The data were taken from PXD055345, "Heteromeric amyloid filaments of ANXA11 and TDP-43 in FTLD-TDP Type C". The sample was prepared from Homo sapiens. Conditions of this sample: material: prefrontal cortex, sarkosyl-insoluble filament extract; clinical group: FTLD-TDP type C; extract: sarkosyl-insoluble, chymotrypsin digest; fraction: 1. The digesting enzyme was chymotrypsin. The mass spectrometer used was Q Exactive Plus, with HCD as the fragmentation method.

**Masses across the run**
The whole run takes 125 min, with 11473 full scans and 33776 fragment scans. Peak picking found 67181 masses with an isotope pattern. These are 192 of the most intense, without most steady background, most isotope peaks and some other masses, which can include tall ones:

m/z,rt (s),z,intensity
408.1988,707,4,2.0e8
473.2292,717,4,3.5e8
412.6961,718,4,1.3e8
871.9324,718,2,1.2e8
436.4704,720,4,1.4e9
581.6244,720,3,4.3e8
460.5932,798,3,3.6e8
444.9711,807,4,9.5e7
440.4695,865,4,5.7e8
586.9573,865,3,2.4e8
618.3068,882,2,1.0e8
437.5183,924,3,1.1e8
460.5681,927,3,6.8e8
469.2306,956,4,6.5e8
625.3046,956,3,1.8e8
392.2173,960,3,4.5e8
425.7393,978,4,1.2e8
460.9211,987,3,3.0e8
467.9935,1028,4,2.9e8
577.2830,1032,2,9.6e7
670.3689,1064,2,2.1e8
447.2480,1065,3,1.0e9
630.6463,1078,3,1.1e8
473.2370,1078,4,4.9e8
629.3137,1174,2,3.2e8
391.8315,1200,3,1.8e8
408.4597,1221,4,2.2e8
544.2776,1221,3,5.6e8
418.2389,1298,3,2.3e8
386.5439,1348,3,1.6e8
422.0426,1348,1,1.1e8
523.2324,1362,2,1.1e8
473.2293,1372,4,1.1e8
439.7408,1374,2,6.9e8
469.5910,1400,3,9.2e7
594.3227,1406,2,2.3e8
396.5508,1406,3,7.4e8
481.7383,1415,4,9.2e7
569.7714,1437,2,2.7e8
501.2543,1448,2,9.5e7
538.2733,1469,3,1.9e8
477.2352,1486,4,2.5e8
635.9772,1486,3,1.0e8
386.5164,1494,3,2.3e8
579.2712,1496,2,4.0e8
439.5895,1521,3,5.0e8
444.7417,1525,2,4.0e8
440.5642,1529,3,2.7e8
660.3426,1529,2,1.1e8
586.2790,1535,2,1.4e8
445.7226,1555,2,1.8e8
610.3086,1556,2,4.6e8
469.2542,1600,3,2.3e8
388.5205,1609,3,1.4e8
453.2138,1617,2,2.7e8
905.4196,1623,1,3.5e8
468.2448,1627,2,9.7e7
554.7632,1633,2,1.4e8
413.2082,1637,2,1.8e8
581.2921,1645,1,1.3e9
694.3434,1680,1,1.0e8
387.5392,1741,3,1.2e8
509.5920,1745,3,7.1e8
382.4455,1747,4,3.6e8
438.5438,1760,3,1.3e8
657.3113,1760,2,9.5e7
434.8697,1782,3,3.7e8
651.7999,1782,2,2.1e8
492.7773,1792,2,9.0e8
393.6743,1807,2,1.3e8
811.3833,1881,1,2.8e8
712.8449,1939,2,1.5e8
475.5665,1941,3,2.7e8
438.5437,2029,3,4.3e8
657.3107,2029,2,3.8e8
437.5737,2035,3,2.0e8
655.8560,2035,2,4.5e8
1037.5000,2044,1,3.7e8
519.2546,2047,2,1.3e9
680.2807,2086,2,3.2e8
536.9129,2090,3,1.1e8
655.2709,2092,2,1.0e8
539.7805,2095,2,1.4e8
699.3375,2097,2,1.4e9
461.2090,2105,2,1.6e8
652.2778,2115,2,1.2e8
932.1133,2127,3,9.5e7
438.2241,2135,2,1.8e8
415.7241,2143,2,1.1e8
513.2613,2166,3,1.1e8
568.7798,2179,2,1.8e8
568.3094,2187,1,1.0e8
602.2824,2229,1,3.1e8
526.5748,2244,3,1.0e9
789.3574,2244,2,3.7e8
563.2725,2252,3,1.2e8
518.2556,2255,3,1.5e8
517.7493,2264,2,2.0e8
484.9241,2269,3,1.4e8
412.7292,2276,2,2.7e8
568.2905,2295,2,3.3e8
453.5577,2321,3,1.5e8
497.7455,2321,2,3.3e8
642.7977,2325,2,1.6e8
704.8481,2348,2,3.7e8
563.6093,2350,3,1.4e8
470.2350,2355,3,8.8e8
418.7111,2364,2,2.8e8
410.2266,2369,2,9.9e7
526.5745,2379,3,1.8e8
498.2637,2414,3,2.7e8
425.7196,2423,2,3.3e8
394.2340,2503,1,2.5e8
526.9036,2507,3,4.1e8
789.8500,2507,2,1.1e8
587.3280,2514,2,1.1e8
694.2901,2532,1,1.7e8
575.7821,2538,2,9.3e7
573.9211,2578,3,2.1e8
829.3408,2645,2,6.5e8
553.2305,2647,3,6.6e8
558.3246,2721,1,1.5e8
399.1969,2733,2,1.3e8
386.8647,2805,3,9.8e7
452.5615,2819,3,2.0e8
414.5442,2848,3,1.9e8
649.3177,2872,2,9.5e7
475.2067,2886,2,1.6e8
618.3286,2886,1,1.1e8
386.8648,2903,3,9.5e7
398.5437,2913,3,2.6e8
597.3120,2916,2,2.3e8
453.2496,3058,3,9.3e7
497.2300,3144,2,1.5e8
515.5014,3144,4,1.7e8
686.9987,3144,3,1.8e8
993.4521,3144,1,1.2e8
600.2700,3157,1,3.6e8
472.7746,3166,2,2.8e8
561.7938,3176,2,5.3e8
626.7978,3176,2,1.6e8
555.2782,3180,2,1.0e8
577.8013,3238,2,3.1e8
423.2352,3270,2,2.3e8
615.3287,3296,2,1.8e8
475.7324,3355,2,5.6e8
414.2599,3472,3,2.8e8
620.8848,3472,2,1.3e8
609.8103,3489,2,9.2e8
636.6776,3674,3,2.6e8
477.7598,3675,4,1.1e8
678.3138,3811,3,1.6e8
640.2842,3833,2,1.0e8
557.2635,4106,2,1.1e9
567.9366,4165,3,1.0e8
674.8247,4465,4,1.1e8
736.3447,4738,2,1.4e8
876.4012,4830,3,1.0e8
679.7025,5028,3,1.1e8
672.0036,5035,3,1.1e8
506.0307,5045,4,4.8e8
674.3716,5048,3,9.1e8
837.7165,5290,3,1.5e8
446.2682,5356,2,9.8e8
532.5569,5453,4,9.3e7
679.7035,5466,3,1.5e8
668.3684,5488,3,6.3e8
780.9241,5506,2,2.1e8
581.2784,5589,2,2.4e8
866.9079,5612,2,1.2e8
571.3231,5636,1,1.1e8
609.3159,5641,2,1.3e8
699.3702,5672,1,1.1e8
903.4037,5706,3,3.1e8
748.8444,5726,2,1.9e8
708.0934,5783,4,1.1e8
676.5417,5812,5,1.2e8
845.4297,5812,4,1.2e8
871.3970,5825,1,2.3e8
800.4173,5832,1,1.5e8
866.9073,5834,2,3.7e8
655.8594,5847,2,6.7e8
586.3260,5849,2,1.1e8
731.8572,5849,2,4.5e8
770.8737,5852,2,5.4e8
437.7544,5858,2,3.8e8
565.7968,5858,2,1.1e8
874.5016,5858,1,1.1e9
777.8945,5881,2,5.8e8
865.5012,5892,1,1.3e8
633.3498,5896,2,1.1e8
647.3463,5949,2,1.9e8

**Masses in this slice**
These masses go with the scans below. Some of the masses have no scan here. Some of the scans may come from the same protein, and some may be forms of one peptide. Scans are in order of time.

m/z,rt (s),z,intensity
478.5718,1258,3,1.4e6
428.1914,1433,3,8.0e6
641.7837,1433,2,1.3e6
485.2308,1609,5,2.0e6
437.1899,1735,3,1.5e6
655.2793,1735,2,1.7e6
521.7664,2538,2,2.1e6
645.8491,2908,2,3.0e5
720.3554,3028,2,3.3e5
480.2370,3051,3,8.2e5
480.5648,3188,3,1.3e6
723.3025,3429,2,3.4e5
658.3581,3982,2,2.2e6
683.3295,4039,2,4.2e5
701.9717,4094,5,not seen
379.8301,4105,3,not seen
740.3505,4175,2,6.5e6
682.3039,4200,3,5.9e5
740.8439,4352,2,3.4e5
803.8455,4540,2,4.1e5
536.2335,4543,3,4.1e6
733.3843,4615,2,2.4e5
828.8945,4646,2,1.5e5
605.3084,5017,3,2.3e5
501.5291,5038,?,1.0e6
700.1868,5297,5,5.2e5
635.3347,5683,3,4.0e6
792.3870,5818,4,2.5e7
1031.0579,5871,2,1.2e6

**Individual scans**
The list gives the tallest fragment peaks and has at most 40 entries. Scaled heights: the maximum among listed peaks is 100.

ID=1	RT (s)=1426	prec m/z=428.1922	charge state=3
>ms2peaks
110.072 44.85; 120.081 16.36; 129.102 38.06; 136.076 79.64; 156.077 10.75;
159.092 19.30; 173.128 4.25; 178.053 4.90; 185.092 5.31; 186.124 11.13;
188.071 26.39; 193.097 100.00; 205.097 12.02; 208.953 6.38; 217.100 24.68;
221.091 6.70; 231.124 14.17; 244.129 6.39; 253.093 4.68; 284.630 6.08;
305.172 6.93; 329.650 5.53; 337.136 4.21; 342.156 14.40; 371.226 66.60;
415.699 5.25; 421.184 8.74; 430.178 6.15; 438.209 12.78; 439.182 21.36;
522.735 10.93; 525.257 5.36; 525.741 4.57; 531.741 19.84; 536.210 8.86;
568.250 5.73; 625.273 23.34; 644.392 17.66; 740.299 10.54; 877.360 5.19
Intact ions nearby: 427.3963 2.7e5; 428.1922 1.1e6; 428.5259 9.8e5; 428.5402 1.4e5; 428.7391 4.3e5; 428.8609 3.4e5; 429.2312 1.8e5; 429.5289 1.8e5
Identified fragments:
* 205.10 = y1 +W
* 342.16 = y2 +H
* 568.25 = y4 +PE
* 284.63 = y4 2+
* 625.27 = y5 +G
* 740.30 = y6 +N(deam)
* 877.36 = y7 +H
* 439.18 = y7 2+
* 531.74 = y9 2+ +GK
* 221.09 = b2 +GY
* 329.65 = b6 2+
* 430.18 = y7-H2O 2+
* 522.74 = y9-H2O 2+
* 525.26 = b5-H2O
* 193.10 = a2
* 186.12 = GK internal
* 253.09 = HN(deam) internal
* 421.18 = GPEH internal
* 438.21 = GKHN(deam) internal
* 110.07 = immonium H
* 136.08 = immonium Y
* 159.09 = immonium W
Hits:
1) GYGKHN(deam)GPEHW (99%)

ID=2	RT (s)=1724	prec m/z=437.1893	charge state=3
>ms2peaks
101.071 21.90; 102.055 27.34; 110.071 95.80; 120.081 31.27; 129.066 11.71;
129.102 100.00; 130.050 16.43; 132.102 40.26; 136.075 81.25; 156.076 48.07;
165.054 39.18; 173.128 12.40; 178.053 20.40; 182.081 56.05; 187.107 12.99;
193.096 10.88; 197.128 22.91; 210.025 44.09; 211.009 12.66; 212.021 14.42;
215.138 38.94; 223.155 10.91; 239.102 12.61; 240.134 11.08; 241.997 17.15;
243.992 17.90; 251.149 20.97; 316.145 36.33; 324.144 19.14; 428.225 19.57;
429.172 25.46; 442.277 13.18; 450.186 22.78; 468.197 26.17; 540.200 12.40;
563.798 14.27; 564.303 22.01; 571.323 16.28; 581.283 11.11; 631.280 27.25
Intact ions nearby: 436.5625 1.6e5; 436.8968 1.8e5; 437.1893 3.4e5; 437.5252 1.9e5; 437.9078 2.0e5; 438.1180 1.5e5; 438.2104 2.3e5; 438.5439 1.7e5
Identified fragments:
* 156.08 = y1 +H
* 429.17 = y4 +GSE
* 324.14 = b2 +HW
* 468.20 = b4 +GS
* 581.28 = b5 +L
* 540.20 = y5-NH3
* 182.08 = b3-H2O 2+
* 450.19 = b4-H2O
* 101.07 = immonium Q
* 102.06 = immonium E
* 110.07 = immonium H
Hits:
1) HWGSLDGQGSEH (90%)

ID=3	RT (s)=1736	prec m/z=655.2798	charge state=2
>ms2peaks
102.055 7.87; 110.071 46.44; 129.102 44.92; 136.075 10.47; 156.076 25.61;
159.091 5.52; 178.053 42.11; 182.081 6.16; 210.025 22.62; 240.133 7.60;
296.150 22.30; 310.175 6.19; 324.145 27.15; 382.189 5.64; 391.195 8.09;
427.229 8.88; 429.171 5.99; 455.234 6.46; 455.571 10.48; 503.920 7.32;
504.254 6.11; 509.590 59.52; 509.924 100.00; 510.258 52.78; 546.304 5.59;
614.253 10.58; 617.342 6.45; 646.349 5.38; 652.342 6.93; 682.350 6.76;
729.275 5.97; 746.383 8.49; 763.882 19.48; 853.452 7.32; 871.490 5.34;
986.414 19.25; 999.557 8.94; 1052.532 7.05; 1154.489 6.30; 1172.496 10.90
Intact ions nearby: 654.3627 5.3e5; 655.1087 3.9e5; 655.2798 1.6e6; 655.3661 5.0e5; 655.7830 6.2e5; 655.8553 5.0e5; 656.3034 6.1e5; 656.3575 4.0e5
Same neutral mass as scan 2, at another charge and at about the same time. Recurring here: that scan's b2, y1 and y4.
Identified fragments:
* 156.08 = y1 +H
* 429.17 = y4 +GSE
* 614.25 = y6 +GQ
* 729.28 = y7 +D
* 986.41 = y10 +GSL
* 1172.50 = y11 +W
* 324.15 = b2 +HW
* 1154.49 = b11
* 296.15 = a2
* 102.06 = immonium E
* 110.07 = immonium H
* 159.09 = immonium W
Hits:
1) HWGSLDGQGSEH (99%)

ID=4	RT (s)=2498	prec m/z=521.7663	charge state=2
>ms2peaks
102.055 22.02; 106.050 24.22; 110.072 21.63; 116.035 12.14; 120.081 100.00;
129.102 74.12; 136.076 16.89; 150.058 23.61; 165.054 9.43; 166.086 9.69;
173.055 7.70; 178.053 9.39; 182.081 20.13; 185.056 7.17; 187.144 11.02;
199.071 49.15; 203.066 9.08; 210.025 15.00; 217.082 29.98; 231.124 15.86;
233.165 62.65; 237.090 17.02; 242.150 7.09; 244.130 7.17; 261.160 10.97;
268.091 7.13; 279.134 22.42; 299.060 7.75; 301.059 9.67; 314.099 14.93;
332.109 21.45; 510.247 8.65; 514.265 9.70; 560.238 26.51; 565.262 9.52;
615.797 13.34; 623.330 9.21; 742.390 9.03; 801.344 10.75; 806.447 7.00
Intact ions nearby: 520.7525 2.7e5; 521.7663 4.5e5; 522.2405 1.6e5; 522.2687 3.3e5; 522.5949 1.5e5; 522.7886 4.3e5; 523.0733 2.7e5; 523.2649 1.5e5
Identified fragments:
* 150.06 = y1 +M
* 237.09 = y2 +S
* 560.24 = y5 +PPE
* 801.34 = y8 +PGS
* 242.15 = b5 2+
* 806.45 = b8 +PPE
* 102.06 = immonium E
Hits:
1) KIPGSPPESM (85%)
2) something unlisted (15%)

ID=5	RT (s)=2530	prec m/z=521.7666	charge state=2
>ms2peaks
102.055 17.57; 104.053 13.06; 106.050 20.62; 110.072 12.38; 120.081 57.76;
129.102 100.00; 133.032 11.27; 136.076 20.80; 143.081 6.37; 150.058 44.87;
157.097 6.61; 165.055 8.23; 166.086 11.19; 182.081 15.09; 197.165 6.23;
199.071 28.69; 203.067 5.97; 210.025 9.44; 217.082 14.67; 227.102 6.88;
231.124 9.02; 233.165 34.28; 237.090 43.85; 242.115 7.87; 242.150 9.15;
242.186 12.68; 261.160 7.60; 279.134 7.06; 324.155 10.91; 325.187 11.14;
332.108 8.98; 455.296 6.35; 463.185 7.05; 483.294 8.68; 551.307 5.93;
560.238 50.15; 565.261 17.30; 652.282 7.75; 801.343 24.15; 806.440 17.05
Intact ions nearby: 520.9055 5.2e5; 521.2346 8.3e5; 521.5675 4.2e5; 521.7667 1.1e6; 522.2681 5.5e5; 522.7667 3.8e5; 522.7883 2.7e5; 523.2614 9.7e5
Same precursor as scan 4. Recurring here: scan 4's b5 2+, b8, y1, y2, y5 and y8.
Identified fragments:
* 150.06 = y1 +M
* 237.09 = y2 +S
* 463.19 = y4 +PE
* 560.24 = y5 +P
* 801.34 = y8 +PGS
* 242.19 = b2 +KI
* 483.29 = b5 +PGS
* 242.15 = b5 2+
* 806.44 = b8 +PPE
* 455.30 = a5
* 242.12 = PGS internal
* 324.16 = PPE internal
* 565.26 = PGSPPE internal
* 102.06 = immonium E
* 104.05 = immonium M
Hits:
1) KIPGSPPESM (99%)

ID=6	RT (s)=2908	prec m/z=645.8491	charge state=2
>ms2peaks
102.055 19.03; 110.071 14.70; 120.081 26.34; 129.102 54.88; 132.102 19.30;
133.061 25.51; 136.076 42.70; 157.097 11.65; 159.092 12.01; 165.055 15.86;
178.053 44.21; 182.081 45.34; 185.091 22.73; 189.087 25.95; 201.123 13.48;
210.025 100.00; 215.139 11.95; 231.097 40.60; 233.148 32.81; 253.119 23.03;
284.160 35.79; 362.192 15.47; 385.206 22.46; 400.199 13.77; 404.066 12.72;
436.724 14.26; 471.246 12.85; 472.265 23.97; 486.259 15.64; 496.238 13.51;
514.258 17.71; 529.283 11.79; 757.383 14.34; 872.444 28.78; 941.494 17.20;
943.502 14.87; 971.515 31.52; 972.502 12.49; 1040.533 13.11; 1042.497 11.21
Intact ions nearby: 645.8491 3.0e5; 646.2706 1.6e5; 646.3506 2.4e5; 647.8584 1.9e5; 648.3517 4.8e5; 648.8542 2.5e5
Identified fragments:
* 132.10 = y1 +L
* 233.15 = y2 +T
* 872.44 = b7
* 436.72 = b7 2+
* 971.52 = b8 +V
* 486.26 = b8 2+
* 215.14 = y2-H2O
* 1040.53 = b9-H2O
* 102.06 = immonium E
Hits:
1) REKDLTEVSTL (95%)

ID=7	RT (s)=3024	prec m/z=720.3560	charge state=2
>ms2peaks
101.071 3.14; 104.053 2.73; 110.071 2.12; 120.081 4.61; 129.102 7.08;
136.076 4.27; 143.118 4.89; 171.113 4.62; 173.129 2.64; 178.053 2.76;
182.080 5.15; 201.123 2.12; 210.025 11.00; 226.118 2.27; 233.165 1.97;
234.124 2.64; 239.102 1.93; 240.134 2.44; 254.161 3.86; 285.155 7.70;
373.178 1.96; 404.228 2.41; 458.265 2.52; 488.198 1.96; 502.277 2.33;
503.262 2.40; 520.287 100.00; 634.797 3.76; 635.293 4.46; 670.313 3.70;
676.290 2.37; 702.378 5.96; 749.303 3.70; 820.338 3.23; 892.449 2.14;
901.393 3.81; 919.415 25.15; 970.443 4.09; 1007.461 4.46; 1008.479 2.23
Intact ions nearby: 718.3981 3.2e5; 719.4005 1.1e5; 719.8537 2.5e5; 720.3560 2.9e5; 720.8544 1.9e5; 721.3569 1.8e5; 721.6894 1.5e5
Identified fragments:
* 520.29 = y4
* 892.45 = y7 +EKD
* 1007.46 = y8 +D
* 634.80 = y10 2+ +NF
* 670.31 = y11 2+ +A
* 171.11 = b2 +VA
* 285.16 = b3 +N
* 676.29 = b6 +FDE
* 919.42 = b8 +KD
* 502.28 = y4-H2O
* 503.26 = y4-NH3
* 901.39 = b8-H2O
* 143.12 = a2
* 254.16 = PR internal
* 488.20 = DEKD internal
* 120.08 = immonium F
* 635.29 = y10 2+ isotope
Hits:
1) VANFDEKDPRTF at M+1 (99%)

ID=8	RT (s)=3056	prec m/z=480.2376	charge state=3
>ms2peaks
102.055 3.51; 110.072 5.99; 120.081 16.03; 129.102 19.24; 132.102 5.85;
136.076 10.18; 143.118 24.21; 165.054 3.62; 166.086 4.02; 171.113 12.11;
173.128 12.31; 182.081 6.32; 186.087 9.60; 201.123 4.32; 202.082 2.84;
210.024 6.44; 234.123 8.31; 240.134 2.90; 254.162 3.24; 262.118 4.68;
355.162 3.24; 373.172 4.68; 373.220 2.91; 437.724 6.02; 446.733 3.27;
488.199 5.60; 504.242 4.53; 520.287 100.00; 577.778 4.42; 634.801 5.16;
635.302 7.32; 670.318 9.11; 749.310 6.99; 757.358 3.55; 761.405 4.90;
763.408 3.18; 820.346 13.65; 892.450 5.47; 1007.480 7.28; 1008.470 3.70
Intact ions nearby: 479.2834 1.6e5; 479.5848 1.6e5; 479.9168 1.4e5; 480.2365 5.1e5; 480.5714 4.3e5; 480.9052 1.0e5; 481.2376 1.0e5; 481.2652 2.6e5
Identified fragments:
* 166.09 = y1 +F
* 520.29 = y4 +PRT
* 763.41 = y6 +KD
* 892.45 = y7 +E
* 446.73 = y7 2+
* 1007.48 = y8 +D
* 504.24 = y8 2+
* 577.78 = y9 2+ +F
* 634.80 = y10 2+ +N
* 670.32 = y11 2+ +A
* 171.11 = b2 +VA
* 437.72 = y7-H2O 2+
* 143.12 = a2
* 186.09 = AN internal
* 234.12 = NF-CO internal
* 254.16 = PR internal
* 262.12 = NF internal
* 355.16 = DEK-H2O internal
* 373.17 = DEK internal
* 488.20 = DEKD internal
* 102.06 = immonium E
* 120.08 = immonium F
* 635.30 = y10 2+ isotope
Hits:
1) VANFDEKDPRTF (99%)

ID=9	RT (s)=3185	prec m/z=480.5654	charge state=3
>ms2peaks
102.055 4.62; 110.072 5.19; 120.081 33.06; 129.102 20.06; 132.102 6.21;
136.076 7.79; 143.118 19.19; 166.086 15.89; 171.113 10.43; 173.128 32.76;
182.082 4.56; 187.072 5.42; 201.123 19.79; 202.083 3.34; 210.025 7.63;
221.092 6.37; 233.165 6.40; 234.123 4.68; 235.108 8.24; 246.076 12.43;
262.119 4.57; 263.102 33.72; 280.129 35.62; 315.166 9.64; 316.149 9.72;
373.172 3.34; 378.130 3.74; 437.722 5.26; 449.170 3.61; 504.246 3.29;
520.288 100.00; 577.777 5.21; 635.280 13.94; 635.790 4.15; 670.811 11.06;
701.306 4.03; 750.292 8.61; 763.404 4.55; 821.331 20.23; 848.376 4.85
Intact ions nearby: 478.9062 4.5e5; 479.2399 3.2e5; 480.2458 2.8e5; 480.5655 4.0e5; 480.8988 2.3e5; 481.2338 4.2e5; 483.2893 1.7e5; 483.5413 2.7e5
Against scan 8, the neutral mass is about 0.98 Da heavier. The peaks in common include scan 8's b2, y1, y4, y6, y8 2+ and y9 2+. Moved by the same mass, divided by the ion's charge: scan 8's y11 2+ to 670.81.
Identified fragments:
* 166.09 = y1 +F
* 520.29 = y4 +PRT
* 763.40 = y6 +KD
* 504.25 = y8 2+ +DE
* 577.78 = y9 2+ +F
* 670.81 = y11 2+ +AN(deam)
* 171.11 = b2 +VA
* 437.72 = y7-H2O 2+
* 143.12 = a2
* 187.07 = AN(deam) internal
* 235.11 = N(deam)F-CO internal
* 263.10 = N(deam)F internal
* 373.17 = DEK internal
* 378.13 = N(deam)FD internal
* 449.17 = AN(deam)FD internal
* 102.06 = immonium E
* 120.08 = immonium F
Hits:
1) VAN(deam)FDEKDPRTF (99%)

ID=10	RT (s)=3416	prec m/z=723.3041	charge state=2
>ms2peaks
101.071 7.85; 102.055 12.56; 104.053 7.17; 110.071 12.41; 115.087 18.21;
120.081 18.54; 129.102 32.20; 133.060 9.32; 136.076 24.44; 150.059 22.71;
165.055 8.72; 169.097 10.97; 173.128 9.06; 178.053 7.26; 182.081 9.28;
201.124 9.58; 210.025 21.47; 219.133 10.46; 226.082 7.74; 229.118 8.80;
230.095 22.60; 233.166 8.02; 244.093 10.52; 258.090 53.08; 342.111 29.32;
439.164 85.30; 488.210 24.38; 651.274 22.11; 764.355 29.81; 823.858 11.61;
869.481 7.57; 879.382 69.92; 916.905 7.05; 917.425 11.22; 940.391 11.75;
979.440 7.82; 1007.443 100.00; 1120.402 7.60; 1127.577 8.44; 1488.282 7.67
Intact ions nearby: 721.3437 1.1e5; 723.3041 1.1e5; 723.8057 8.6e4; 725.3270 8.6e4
Identified fragments:
* 182.08 = y1 +Y
* 342.11 = y2 +C(cam)
* 439.16 = y3 +P
* 488.21 = b4
* 651.27 = b5 +Y
* 764.36 = b6 +L
* 879.38 = b7 +D
* 1007.44 = b8 +Q
* 940.39 = y7-H2O
* 979.44 = a8
* 201.12 = LD-CO internal
* 229.12 = LD internal
* 230.10 = PC(cam)-CO internal
* 244.09 = DQ internal
* 258.09 = PC(cam) internal
* 101.07 = immonium Q
* 136.08 = immonium Y
Hits:
1) RTDDYLDQPC(cam)Y (99%)

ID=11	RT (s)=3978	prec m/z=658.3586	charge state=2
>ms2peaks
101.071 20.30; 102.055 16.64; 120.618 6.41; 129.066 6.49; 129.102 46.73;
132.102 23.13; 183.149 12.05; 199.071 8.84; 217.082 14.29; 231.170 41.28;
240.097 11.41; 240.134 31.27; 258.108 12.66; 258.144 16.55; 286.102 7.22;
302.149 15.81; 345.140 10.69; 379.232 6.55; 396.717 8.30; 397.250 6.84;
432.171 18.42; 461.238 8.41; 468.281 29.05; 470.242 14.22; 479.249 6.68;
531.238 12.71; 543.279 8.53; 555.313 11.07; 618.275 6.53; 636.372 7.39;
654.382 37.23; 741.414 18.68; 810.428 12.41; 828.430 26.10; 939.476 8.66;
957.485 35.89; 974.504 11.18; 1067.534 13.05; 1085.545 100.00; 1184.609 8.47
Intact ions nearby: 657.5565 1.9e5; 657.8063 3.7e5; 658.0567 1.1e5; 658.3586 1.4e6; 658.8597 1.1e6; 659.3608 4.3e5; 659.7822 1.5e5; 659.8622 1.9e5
Identified fragments:
* 132.10 = y1 +L
* 231.17 = y2 +V
* 258.14 = b2 +KE
* 468.28 = b4 +PI
* 555.31 = b5 +S
* 654.38 = b6 +V
* 741.41 = b7 +S
* 957.49 = b9 +SE
* 479.25 = b9 2+
* 1085.55 = b10 +Q
* 543.28 = b10 2+
* 1184.61 = b11 +V
* 240.13 = b2-H2O
* 636.37 = b6-H2O
* 810.43 = b8-H2O
* 939.48 = b9-H2O
* 470.24 = b9-H2O 2+
* 1067.53 = b10-H2O
* 199.07 = SE-H2O internal
* 217.08 = SE internal
* 240.10 = EQ-H2O internal
* 258.11 = EQ internal
* 345.14 = SEQ internal
* 432.17 = SSEQ internal
* 101.07 = immonium Q
* 102.06 = immonium E
Hits:
1) KEPISVSSEQVL (99%)

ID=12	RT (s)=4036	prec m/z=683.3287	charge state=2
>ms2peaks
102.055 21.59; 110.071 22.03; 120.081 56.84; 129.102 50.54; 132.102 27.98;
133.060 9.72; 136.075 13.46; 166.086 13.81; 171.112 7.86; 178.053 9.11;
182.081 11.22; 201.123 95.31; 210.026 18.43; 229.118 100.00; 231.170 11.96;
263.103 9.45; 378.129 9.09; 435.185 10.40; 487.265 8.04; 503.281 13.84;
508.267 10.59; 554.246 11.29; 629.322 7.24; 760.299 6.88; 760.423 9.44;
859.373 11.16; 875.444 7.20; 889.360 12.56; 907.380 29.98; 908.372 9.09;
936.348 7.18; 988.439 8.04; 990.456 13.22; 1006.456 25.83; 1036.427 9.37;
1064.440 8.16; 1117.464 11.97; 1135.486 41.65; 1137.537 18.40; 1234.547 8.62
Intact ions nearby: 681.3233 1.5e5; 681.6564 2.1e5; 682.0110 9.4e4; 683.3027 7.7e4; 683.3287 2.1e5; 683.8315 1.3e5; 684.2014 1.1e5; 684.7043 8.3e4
Identified fragments:
* 132.10 = y1 +L
* 231.17 = y2 +V
* 760.42 = y7
* 875.44 = y8 +D
* 990.46 = y9 +D
* 1137.54 = y10 +F
* 229.12 = b2 +VE
* 936.35 = b8
* 1064.44 = b9 +K
* 1135.49 = b10 +A
* 1234.55 = b11 +V
* 1117.46 = b10-H2O
* 201.12 = a2
* 171.11 = AV internal
* 263.10 = FD internal
* 378.13 = FDD internal
* 102.06 = immonium E
* 120.08 = immonium F
Hits:
1) VEFDDSQDKAVL (99%)

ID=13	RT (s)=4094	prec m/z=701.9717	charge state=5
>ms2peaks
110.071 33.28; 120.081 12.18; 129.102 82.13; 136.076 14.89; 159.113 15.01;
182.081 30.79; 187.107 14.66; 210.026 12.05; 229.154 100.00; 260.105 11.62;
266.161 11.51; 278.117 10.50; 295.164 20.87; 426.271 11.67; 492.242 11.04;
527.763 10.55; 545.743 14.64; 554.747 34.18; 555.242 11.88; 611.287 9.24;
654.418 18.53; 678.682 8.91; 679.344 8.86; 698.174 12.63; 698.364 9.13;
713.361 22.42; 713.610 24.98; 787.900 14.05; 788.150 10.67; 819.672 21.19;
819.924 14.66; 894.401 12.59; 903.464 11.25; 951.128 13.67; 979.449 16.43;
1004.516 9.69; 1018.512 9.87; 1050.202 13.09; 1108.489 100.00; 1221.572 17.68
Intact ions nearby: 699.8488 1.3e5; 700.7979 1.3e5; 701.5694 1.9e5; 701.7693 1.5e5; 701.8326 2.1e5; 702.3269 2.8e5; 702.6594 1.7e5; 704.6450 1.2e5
Identified fragments:
* 229.15 = y2 +PL
* 654.42 = y6
* 266.16 = b2 +HK
* 903.46 = b16 2+
* 678.68 = b18 3+ +ID
* 787.90 = b14-NH3 2+
* 426.27 = PSLK internal
* 110.07 = immonium H
* 120.08 = immonium F
* 136.08 = immonium Y
Hits:
1) HKDFPIAKGERQSPVDIDTHTAKYDPSLKPL at M+2 (60%)
2) something unlisted (40%)

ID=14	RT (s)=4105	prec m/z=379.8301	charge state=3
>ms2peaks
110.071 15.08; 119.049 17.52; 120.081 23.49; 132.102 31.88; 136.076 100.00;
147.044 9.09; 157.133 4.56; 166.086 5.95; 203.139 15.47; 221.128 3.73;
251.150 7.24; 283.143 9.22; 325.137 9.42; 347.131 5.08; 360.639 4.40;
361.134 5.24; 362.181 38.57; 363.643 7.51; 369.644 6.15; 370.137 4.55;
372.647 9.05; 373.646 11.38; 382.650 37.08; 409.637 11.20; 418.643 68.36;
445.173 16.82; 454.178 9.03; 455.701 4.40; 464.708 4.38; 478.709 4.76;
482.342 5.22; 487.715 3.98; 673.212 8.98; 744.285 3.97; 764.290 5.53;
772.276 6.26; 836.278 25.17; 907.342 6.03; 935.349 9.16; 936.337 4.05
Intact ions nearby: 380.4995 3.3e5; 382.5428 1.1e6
Identified fragments: none
Hits: no confident match

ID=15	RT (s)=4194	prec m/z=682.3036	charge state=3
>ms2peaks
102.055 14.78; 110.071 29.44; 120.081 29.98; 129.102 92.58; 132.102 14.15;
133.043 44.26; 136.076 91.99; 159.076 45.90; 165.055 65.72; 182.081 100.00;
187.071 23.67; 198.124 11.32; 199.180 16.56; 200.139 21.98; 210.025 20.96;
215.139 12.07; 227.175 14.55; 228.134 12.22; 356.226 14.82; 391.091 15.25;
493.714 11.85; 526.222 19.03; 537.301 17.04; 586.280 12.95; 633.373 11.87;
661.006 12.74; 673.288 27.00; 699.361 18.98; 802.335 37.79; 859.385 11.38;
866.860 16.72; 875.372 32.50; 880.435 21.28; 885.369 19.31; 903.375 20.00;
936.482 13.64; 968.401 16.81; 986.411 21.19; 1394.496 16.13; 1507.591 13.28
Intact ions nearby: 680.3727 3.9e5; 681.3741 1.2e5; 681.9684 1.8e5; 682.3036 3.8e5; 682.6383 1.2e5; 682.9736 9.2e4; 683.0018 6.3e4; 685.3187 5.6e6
Identified fragments:
* 182.08 = y1 +Y
* 537.30 = y4 +KNI
* 880.44 = y7 +DDI
* 187.07 = b2 +DA
* 526.22 = b5 +TTH
* 673.29 = b6 +F
* 802.34 = b7 +E
* 903.38 = b8 +T
* 1394.50 = b12
* 1507.59 = b13 +I
* 875.37 = b15 2+ +KN
* 633.37 = y5-NH3
* 885.37 = b8-H2O
* 986.41 = b9-H2O
* 493.71 = b9-H2O 2+
* 866.86 = b15-NH3 2+
* 159.08 = a2
* 200.14 = NI-CO internal
* 228.13 = NI internal
* 356.23 = IKN internal
* 391.09 = C(cam)DD internal
* 102.06 = immonium E
* 110.07 = immonium H
* 120.08 = immonium F
* 133.04 = immonium C(cam)
* 136.08 = immonium Y
Hits:
1) DATTHFETTC(cam)DDIKNIY at M+1 (95%)

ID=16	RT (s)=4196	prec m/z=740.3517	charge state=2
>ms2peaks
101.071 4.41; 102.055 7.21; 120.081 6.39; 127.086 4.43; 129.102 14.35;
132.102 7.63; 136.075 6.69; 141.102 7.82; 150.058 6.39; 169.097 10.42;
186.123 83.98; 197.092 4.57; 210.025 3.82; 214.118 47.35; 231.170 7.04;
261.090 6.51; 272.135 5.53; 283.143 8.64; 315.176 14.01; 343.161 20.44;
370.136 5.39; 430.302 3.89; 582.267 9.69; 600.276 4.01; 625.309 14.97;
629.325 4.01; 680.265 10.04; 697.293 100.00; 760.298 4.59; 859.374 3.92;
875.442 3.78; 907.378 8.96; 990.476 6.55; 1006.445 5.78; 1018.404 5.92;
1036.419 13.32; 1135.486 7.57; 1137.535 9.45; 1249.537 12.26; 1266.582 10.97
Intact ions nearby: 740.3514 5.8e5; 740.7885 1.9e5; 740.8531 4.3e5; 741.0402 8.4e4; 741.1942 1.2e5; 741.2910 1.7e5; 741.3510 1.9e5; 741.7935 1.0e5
Relative to scan 12, the neutral mass is about 114.05 Da heavier. Shared peaks include that scan's y1, y2, y8, y9 and y10. Moved by the same mass: scan 12's b2 to 343.16 (b3 here), b10 to 1249.54 (b11 here).
Identified fragments:
* 132.10 = y1 +L
* 231.17 = y2 +V
* 430.30 = y4 +KA
* 875.44 = y8
* 990.48 = y9 +D
* 1137.54 = y10 +F
* 1266.58 = y11 +E
* 214.12 = b2 +NV
* 343.16 = b3 +E
* 1249.54 = b11
* 197.09 = b2-NH3
* 186.12 = a2
* 101.07 = immonium Q
* 102.06 = immonium E
* 120.08 = immonium F
Hits:
1) NVEFDDSQDKAVL (99%)

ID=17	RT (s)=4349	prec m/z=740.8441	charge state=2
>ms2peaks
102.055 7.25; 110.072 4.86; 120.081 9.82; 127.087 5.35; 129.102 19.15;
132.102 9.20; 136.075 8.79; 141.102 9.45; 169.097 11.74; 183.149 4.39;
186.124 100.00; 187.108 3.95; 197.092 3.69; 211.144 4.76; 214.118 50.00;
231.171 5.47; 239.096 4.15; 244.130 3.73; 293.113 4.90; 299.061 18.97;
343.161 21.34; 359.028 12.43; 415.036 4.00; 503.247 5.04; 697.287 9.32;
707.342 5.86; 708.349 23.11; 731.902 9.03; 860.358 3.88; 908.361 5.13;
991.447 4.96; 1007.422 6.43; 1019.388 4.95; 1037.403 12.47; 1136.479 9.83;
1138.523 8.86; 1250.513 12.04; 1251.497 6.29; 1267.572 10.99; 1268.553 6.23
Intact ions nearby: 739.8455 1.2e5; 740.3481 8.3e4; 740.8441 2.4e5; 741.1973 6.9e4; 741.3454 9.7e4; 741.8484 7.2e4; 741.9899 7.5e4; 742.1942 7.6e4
Against scan 16, this peptide measures about 0.98 Da heavier. Recurring here: that scan's b2, b3, y1 and y2. Shifted by that mass: scan 16's b11 to 1250.51, y9 to 991.45, y10 to 1138.52, y11 to 1267.57.
Identified fragments:
* 132.10 = y1 +L
* 231.17 = y2 +V
* 991.45 = y9
* 1138.52 = y10 +F
* 1267.57 = y11 +E
* 214.12 = b2 +NV
* 343.16 = b3 +E
* 1250.51 = b11
* 197.09 = b2-NH3
* 186.12 = a2
* 244.13 = DK internal
* 102.06 = immonium E
* 120.08 = immonium F
Hits:
1) NVEFDDSQ(deam)DKAVL (80%)
2) something unlisted (20%)

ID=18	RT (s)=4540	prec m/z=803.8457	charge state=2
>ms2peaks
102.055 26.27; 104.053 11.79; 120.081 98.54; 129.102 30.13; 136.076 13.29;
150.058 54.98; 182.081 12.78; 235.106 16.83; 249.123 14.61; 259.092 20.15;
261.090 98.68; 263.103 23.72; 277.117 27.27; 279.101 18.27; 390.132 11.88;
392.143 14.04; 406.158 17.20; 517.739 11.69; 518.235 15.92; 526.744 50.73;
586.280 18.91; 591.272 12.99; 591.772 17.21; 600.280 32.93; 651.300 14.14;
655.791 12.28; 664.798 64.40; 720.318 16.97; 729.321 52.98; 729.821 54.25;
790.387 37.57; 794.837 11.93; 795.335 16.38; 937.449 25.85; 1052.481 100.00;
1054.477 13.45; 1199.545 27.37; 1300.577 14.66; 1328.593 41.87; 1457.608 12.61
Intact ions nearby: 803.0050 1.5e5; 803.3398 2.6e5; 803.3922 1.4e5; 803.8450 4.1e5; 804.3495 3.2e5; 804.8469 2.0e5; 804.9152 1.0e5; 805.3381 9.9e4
Identified fragments:
* 150.06 = y1 +M
* 279.10 = y2 +E
* 790.39 = b7
* 937.45 = b8 +F
* 1052.48 = b9 +D
* 526.74 = b9 2+
* 1199.55 = b10 +F
* 600.28 = b10 2+
* 1328.59 = b11 +E
* 664.80 = b11 2+
* 729.32 = b12 2+ +E
* 261.09 = y2-H2O
* 390.13 = y3-H2O
* 517.74 = b9-H2O 2+
* 518.24 = b9-NH3 2+
* 591.27 = b10-H2O 2+
* 655.79 = b11-H2O 2+
* 720.32 = b12-H2O 2+
* 794.84 = precursor-H2O 2+
* 795.34 = precursor-NH3 2+
* 235.11 = FD-CO internal
* 249.12 = EF-CO internal
* 259.09 = EE internal
* 263.10 = FD internal
* 277.12 = EF internal
* 392.14 = EFD internal
* 406.16 = FEE internal
* 102.06 = immonium E
* 104.05 = immonium M
* 120.08 = immonium F
* 591.77 = b10-H2O 2+ isotope
* 729.82 = b12 2+ isotope
Hits:
1) KRMTGSEFDFEEM (99%)

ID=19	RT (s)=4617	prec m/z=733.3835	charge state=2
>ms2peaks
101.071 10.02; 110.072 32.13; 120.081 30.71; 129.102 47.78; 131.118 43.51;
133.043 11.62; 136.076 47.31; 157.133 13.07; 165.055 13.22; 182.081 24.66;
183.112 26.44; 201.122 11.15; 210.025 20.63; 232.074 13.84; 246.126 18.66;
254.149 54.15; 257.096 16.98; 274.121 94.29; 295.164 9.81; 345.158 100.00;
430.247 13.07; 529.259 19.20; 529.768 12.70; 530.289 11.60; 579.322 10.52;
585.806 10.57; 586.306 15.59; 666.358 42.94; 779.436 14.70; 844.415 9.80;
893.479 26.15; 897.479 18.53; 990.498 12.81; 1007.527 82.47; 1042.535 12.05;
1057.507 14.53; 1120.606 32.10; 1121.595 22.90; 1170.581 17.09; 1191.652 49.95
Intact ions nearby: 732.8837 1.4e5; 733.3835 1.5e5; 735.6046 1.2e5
Identified fragments:
* 182.08 = y1 +Y
* 295.16 = y2 +I
* 579.32 = y4 +RQ
* 666.36 = y5 +S
* 779.44 = y6 +I
* 893.48 = y7 +N
* 1007.53 = y8 +N
* 1120.61 = y9 +I
* 1191.65 = y10 +A
* 274.12 = b2 +IC(cam)
* 345.16 = b3 +A
* 1042.54 = b9
* 585.81 = b10 2+ +Q
* 990.50 = y8-NH3
* 246.13 = a2
* 183.11 = IS-H2O internal
* 201.12 = IS internal
* 232.07 = C(cam)A internal
* 101.07 = immonium Q
* 133.04 = immonium C(cam)
* 136.08 = immonium Y
* 586.31 = b10 2+ isotope
Hits:
1) IC(cam)AINNISRQIY at M+1 (99%)

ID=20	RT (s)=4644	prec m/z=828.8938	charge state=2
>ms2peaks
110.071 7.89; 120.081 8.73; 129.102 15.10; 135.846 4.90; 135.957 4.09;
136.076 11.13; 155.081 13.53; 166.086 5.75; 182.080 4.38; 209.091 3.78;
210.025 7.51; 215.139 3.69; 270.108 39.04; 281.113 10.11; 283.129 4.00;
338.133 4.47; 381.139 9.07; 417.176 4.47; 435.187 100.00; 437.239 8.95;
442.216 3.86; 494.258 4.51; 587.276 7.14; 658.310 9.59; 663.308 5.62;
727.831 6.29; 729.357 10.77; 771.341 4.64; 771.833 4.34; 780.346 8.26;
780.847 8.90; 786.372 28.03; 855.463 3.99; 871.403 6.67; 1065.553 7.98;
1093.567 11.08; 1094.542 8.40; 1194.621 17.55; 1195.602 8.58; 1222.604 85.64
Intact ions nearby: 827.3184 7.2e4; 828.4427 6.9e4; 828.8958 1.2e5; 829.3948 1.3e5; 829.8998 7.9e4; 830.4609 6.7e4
Identified fragments:
* 166.09 = y1 +F
* 281.11 = y2 +D
* 338.13 = y3 +G
* 435.19 = y4 +P
* 587.28 = b5
* 658.31 = b6 +A
* 729.36 = b7 +A
* 786.37 = b8 +G
* 442.22 = b9 2+ +P
* 1093.57 = b11 +PL
* 1222.60 = b12 +E
* 417.18 = y4-H2O
* 155.08 = GP internal
* 270.11 = PGD internal
* 437.24 = PPLE internal
* 494.26 = PLEPG internal
* 120.08 = immonium F
Hits:
1) RTEAEAAGPPLEPGDF (99%)

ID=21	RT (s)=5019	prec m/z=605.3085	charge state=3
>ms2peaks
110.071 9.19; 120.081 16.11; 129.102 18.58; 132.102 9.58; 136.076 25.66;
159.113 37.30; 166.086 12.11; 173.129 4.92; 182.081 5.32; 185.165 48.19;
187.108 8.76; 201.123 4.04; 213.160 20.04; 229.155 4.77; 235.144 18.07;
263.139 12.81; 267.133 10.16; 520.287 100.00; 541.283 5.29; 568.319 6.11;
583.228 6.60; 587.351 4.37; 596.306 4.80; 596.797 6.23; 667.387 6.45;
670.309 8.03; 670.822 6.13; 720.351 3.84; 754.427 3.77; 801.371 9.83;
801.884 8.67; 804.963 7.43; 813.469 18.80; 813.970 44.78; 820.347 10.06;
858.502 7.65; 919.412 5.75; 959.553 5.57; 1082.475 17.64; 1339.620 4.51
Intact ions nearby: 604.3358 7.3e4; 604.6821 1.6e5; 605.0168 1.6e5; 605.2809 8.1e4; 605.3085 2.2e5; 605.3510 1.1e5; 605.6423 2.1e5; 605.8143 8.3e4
Compared with scan 8, the neutral mass is about 375.21 Da heavier. The peaks in common include scan 8's y1, y4 and y11 2+.
Identified fragments:
* 166.09 = y1 +F
* 267.13 = y2 +T
* 520.29 = y4 +PR
* 1339.62 = y11
* 670.31 = y11 2+
* 801.37 = y13 2+ +YV
* 213.16 = b2 +LV
* 185.17 = a2
* 235.14 = VY-CO internal
* 263.14 = VY internal
* 120.08 = immonium F
* 136.08 = immonium Y
Hits:
1) LVYVANFDEKDPRTF (90%)

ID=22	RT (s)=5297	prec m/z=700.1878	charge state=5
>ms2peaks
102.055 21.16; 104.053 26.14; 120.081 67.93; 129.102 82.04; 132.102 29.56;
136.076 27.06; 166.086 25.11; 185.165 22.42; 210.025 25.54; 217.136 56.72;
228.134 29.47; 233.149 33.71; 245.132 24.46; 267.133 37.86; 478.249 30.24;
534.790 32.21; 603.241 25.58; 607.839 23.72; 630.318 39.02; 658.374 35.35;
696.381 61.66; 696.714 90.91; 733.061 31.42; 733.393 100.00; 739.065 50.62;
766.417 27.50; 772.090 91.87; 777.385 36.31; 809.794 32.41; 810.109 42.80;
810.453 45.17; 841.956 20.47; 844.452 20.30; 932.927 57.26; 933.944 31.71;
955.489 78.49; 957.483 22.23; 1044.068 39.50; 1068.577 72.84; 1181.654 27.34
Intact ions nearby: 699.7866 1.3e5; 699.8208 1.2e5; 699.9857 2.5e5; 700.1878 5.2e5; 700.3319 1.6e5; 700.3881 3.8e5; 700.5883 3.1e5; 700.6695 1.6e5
Identified fragments:
* 132.10 = y1 +L
* 844.45 = y15 2+
* 1044.07 = y19 2+
* 696.38 = y19 3+
* 739.07 = y20 3+ +Q
* 772.09 = y21 3+ +V
* 809.79 = y22 3+ +I
* 245.13 = b2 +ML
* 955.49 = b8
* 478.25 = b8 2+
* 1068.58 = b9 +I
* 534.79 = b9 2+
* 1181.65 = b10 +I
* 217.14 = a2
* 228.13 = LN internal
* 102.06 = immonium E
* 104.05 = immonium M
* 696.71 = y19 3+ isotope
Hits:
1) MLNKPIEEIIVQN(deam)GKVIGVKSEGEIARC(cam)KQL at M+2 (90%)

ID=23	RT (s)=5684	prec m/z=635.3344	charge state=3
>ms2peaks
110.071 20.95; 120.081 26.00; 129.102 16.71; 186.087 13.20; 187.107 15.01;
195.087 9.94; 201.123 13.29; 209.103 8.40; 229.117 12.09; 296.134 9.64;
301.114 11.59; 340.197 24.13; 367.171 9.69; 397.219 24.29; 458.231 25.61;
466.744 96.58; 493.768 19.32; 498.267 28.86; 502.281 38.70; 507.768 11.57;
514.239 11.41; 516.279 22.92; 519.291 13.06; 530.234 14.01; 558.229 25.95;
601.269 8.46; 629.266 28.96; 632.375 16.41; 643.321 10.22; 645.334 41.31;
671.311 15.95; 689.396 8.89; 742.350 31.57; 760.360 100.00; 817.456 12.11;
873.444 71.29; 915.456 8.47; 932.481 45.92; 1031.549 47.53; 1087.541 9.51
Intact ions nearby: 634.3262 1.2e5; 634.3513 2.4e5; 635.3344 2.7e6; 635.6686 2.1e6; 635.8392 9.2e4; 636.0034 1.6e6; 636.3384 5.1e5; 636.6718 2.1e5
Identified fragments:
* 340.20 = y3 +HAL
* 397.22 = y4 +G
* 498.27 = y5 +T
* 645.33 = y6 +F
* 760.36 = y7 +D
* 873.44 = y8 +I
* 1087.54 = y10 +DV
* 129.10 = b2 2+ +KK
* 519.29 = b4 +FD
* 632.38 = b5 +L
* 689.40 = b6 +G
* 817.46 = b7 +Q
* 932.48 = b8 +D
* 466.74 = b8 2+
* 1031.55 = b9 +V
* 516.28 = b9 2+
* 742.35 = y7-H2O
* 915.46 = b8-NH3
* 458.23 = b8-NH3 2+
* 507.77 = b9-NH3 2+
* 186.09 = GQ internal
* 195.09 = GH internal
* 201.12 = DL-CO internal
* 209.10 = HA internal
* 229.12 = DL internal
* 296.13 = TGH internal
* 301.11 = GQD internal
* 367.17 = TGHA internal
* 110.07 = immonium H
* 120.08 = immonium F
Hits:
1) KKFDLGQDVIDFTGHAL (99%)

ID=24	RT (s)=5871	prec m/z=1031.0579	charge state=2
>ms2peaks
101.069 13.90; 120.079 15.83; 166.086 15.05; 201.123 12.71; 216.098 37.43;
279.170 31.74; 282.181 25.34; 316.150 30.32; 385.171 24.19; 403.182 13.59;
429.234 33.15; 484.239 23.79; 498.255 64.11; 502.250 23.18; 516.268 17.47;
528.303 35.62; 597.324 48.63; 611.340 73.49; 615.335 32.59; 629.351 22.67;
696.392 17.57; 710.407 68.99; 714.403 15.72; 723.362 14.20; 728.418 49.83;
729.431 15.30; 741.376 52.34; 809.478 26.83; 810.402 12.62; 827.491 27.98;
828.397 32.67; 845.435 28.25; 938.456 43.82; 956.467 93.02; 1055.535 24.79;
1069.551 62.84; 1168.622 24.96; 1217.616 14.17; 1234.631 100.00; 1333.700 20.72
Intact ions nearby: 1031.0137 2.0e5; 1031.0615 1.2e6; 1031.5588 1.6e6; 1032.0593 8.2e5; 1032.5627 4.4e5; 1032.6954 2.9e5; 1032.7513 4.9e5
Identified fragments:
* 166.09 = y1 +F
* 279.17 = y2 +I
* 1234.63 = y11
* 1333.70 = y12 +V
* 502.25 = b5
* 615.34 = b6 +L
* 728.42 = b7 +L
* 827.49 = b8 +V
* 1217.62 = y11-NH3
* 282.18 = b3-H2O
* 484.24 = b5-H2O
* 597.32 = b6-H2O
* 710.41 = b7-H2O
* 809.48 = b8-H2O
* 316.15 = ISD internal
* 403.18 = SISD internal
* 429.23 = ISDL internal
* 101.07 = immonium Q
* 120.08 = immonium F
Hits:
1) VSISDLLVPKDLGTESQIF (90%)

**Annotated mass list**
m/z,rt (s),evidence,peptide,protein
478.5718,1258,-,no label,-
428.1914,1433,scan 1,GYGKHN(deam)GPEHW,CA2
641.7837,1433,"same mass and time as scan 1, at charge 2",GYGKHN(deam)GPEHW,CA2
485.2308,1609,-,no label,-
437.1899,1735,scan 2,HWGSLDGQGSEH,CA2
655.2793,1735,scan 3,HWGSLDGQGSEH,CA2
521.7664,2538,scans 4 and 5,KIPGSPPESM,GDI2
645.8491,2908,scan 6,REKDLTEVSTL,APPL2
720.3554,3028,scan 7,VANFDEKDPRTF at M+1,GDI2
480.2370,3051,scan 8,VANFDEKDPRTF,GDI2
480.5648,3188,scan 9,VAN(deam)FDEKDPRTF,GDI2
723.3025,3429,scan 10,RTDDYLDQPC(cam)Y,GDI2
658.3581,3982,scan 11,KEPISVSSEQVL,CA2
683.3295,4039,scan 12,VEFDDSQDKAVL,CA2
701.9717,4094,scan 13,HKDFPIAKGERQSPVDIDTHTAKYDPSLKPL at M+2 (uncertain),"CA2, if the peptide is right"
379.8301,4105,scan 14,no label,-
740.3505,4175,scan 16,NVEFDDSQDKAVL,CA2
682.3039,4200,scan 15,DATTHFETTC(cam)DDIKNIY at M+1,GDI2
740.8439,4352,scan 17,NVEFDDSQ(deam)DKAVL (uncertain),"CA2, if the peptide is right"
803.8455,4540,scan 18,KRMTGSEFDFEEM,GDI2
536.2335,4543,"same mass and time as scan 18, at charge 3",KRMTGSEFDFEEM,GDI2
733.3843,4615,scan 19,IC(cam)AINNISRQIY at M+1,APPL2
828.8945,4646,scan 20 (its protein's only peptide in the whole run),RTEAEAAGPPLEPGDF,GUCD1 (rests on one peptide)
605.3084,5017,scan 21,LVYVANFDEKDPRTF,GDI2
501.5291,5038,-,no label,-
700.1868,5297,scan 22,MLNKPIEEIIVQN(deam)GKVIGVKSEGEIARC(cam)KQL at M+2,GDI2
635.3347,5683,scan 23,KKFDLGQDVIDFTGHAL,GDI2
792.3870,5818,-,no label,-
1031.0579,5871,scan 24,VSISDLLVPKDLGTESQIF,GDI2

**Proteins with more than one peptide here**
- Scans 1, 2, 3, 11, 12 and 16: 5 peptides of Carbonic anhydrase 2 (CA2, P00918). These scans cover residues 6-16, 67-79, 96-107 and 212-223 of its 260 residues. Scans 13 and 17 may belong here too.
- Scans 4, 5, 7, 8, 9, 10, 15, 18, 21, 22, 23 and 24: 9 peptides of Rab GDP dissociation inhibitor beta (GDI2, P50395). These scans cover residues 57-66, 144-158, 173-189, 193-203, 250-280, 381-399 and 405-434 of its 445 residues.
- Scans 6 and 19: 2 peptides of DCC-interacting protein 13-beta (APPL2, Q8NEU8). These scans cover residues 119-129 and 367-378 of its 664 residues.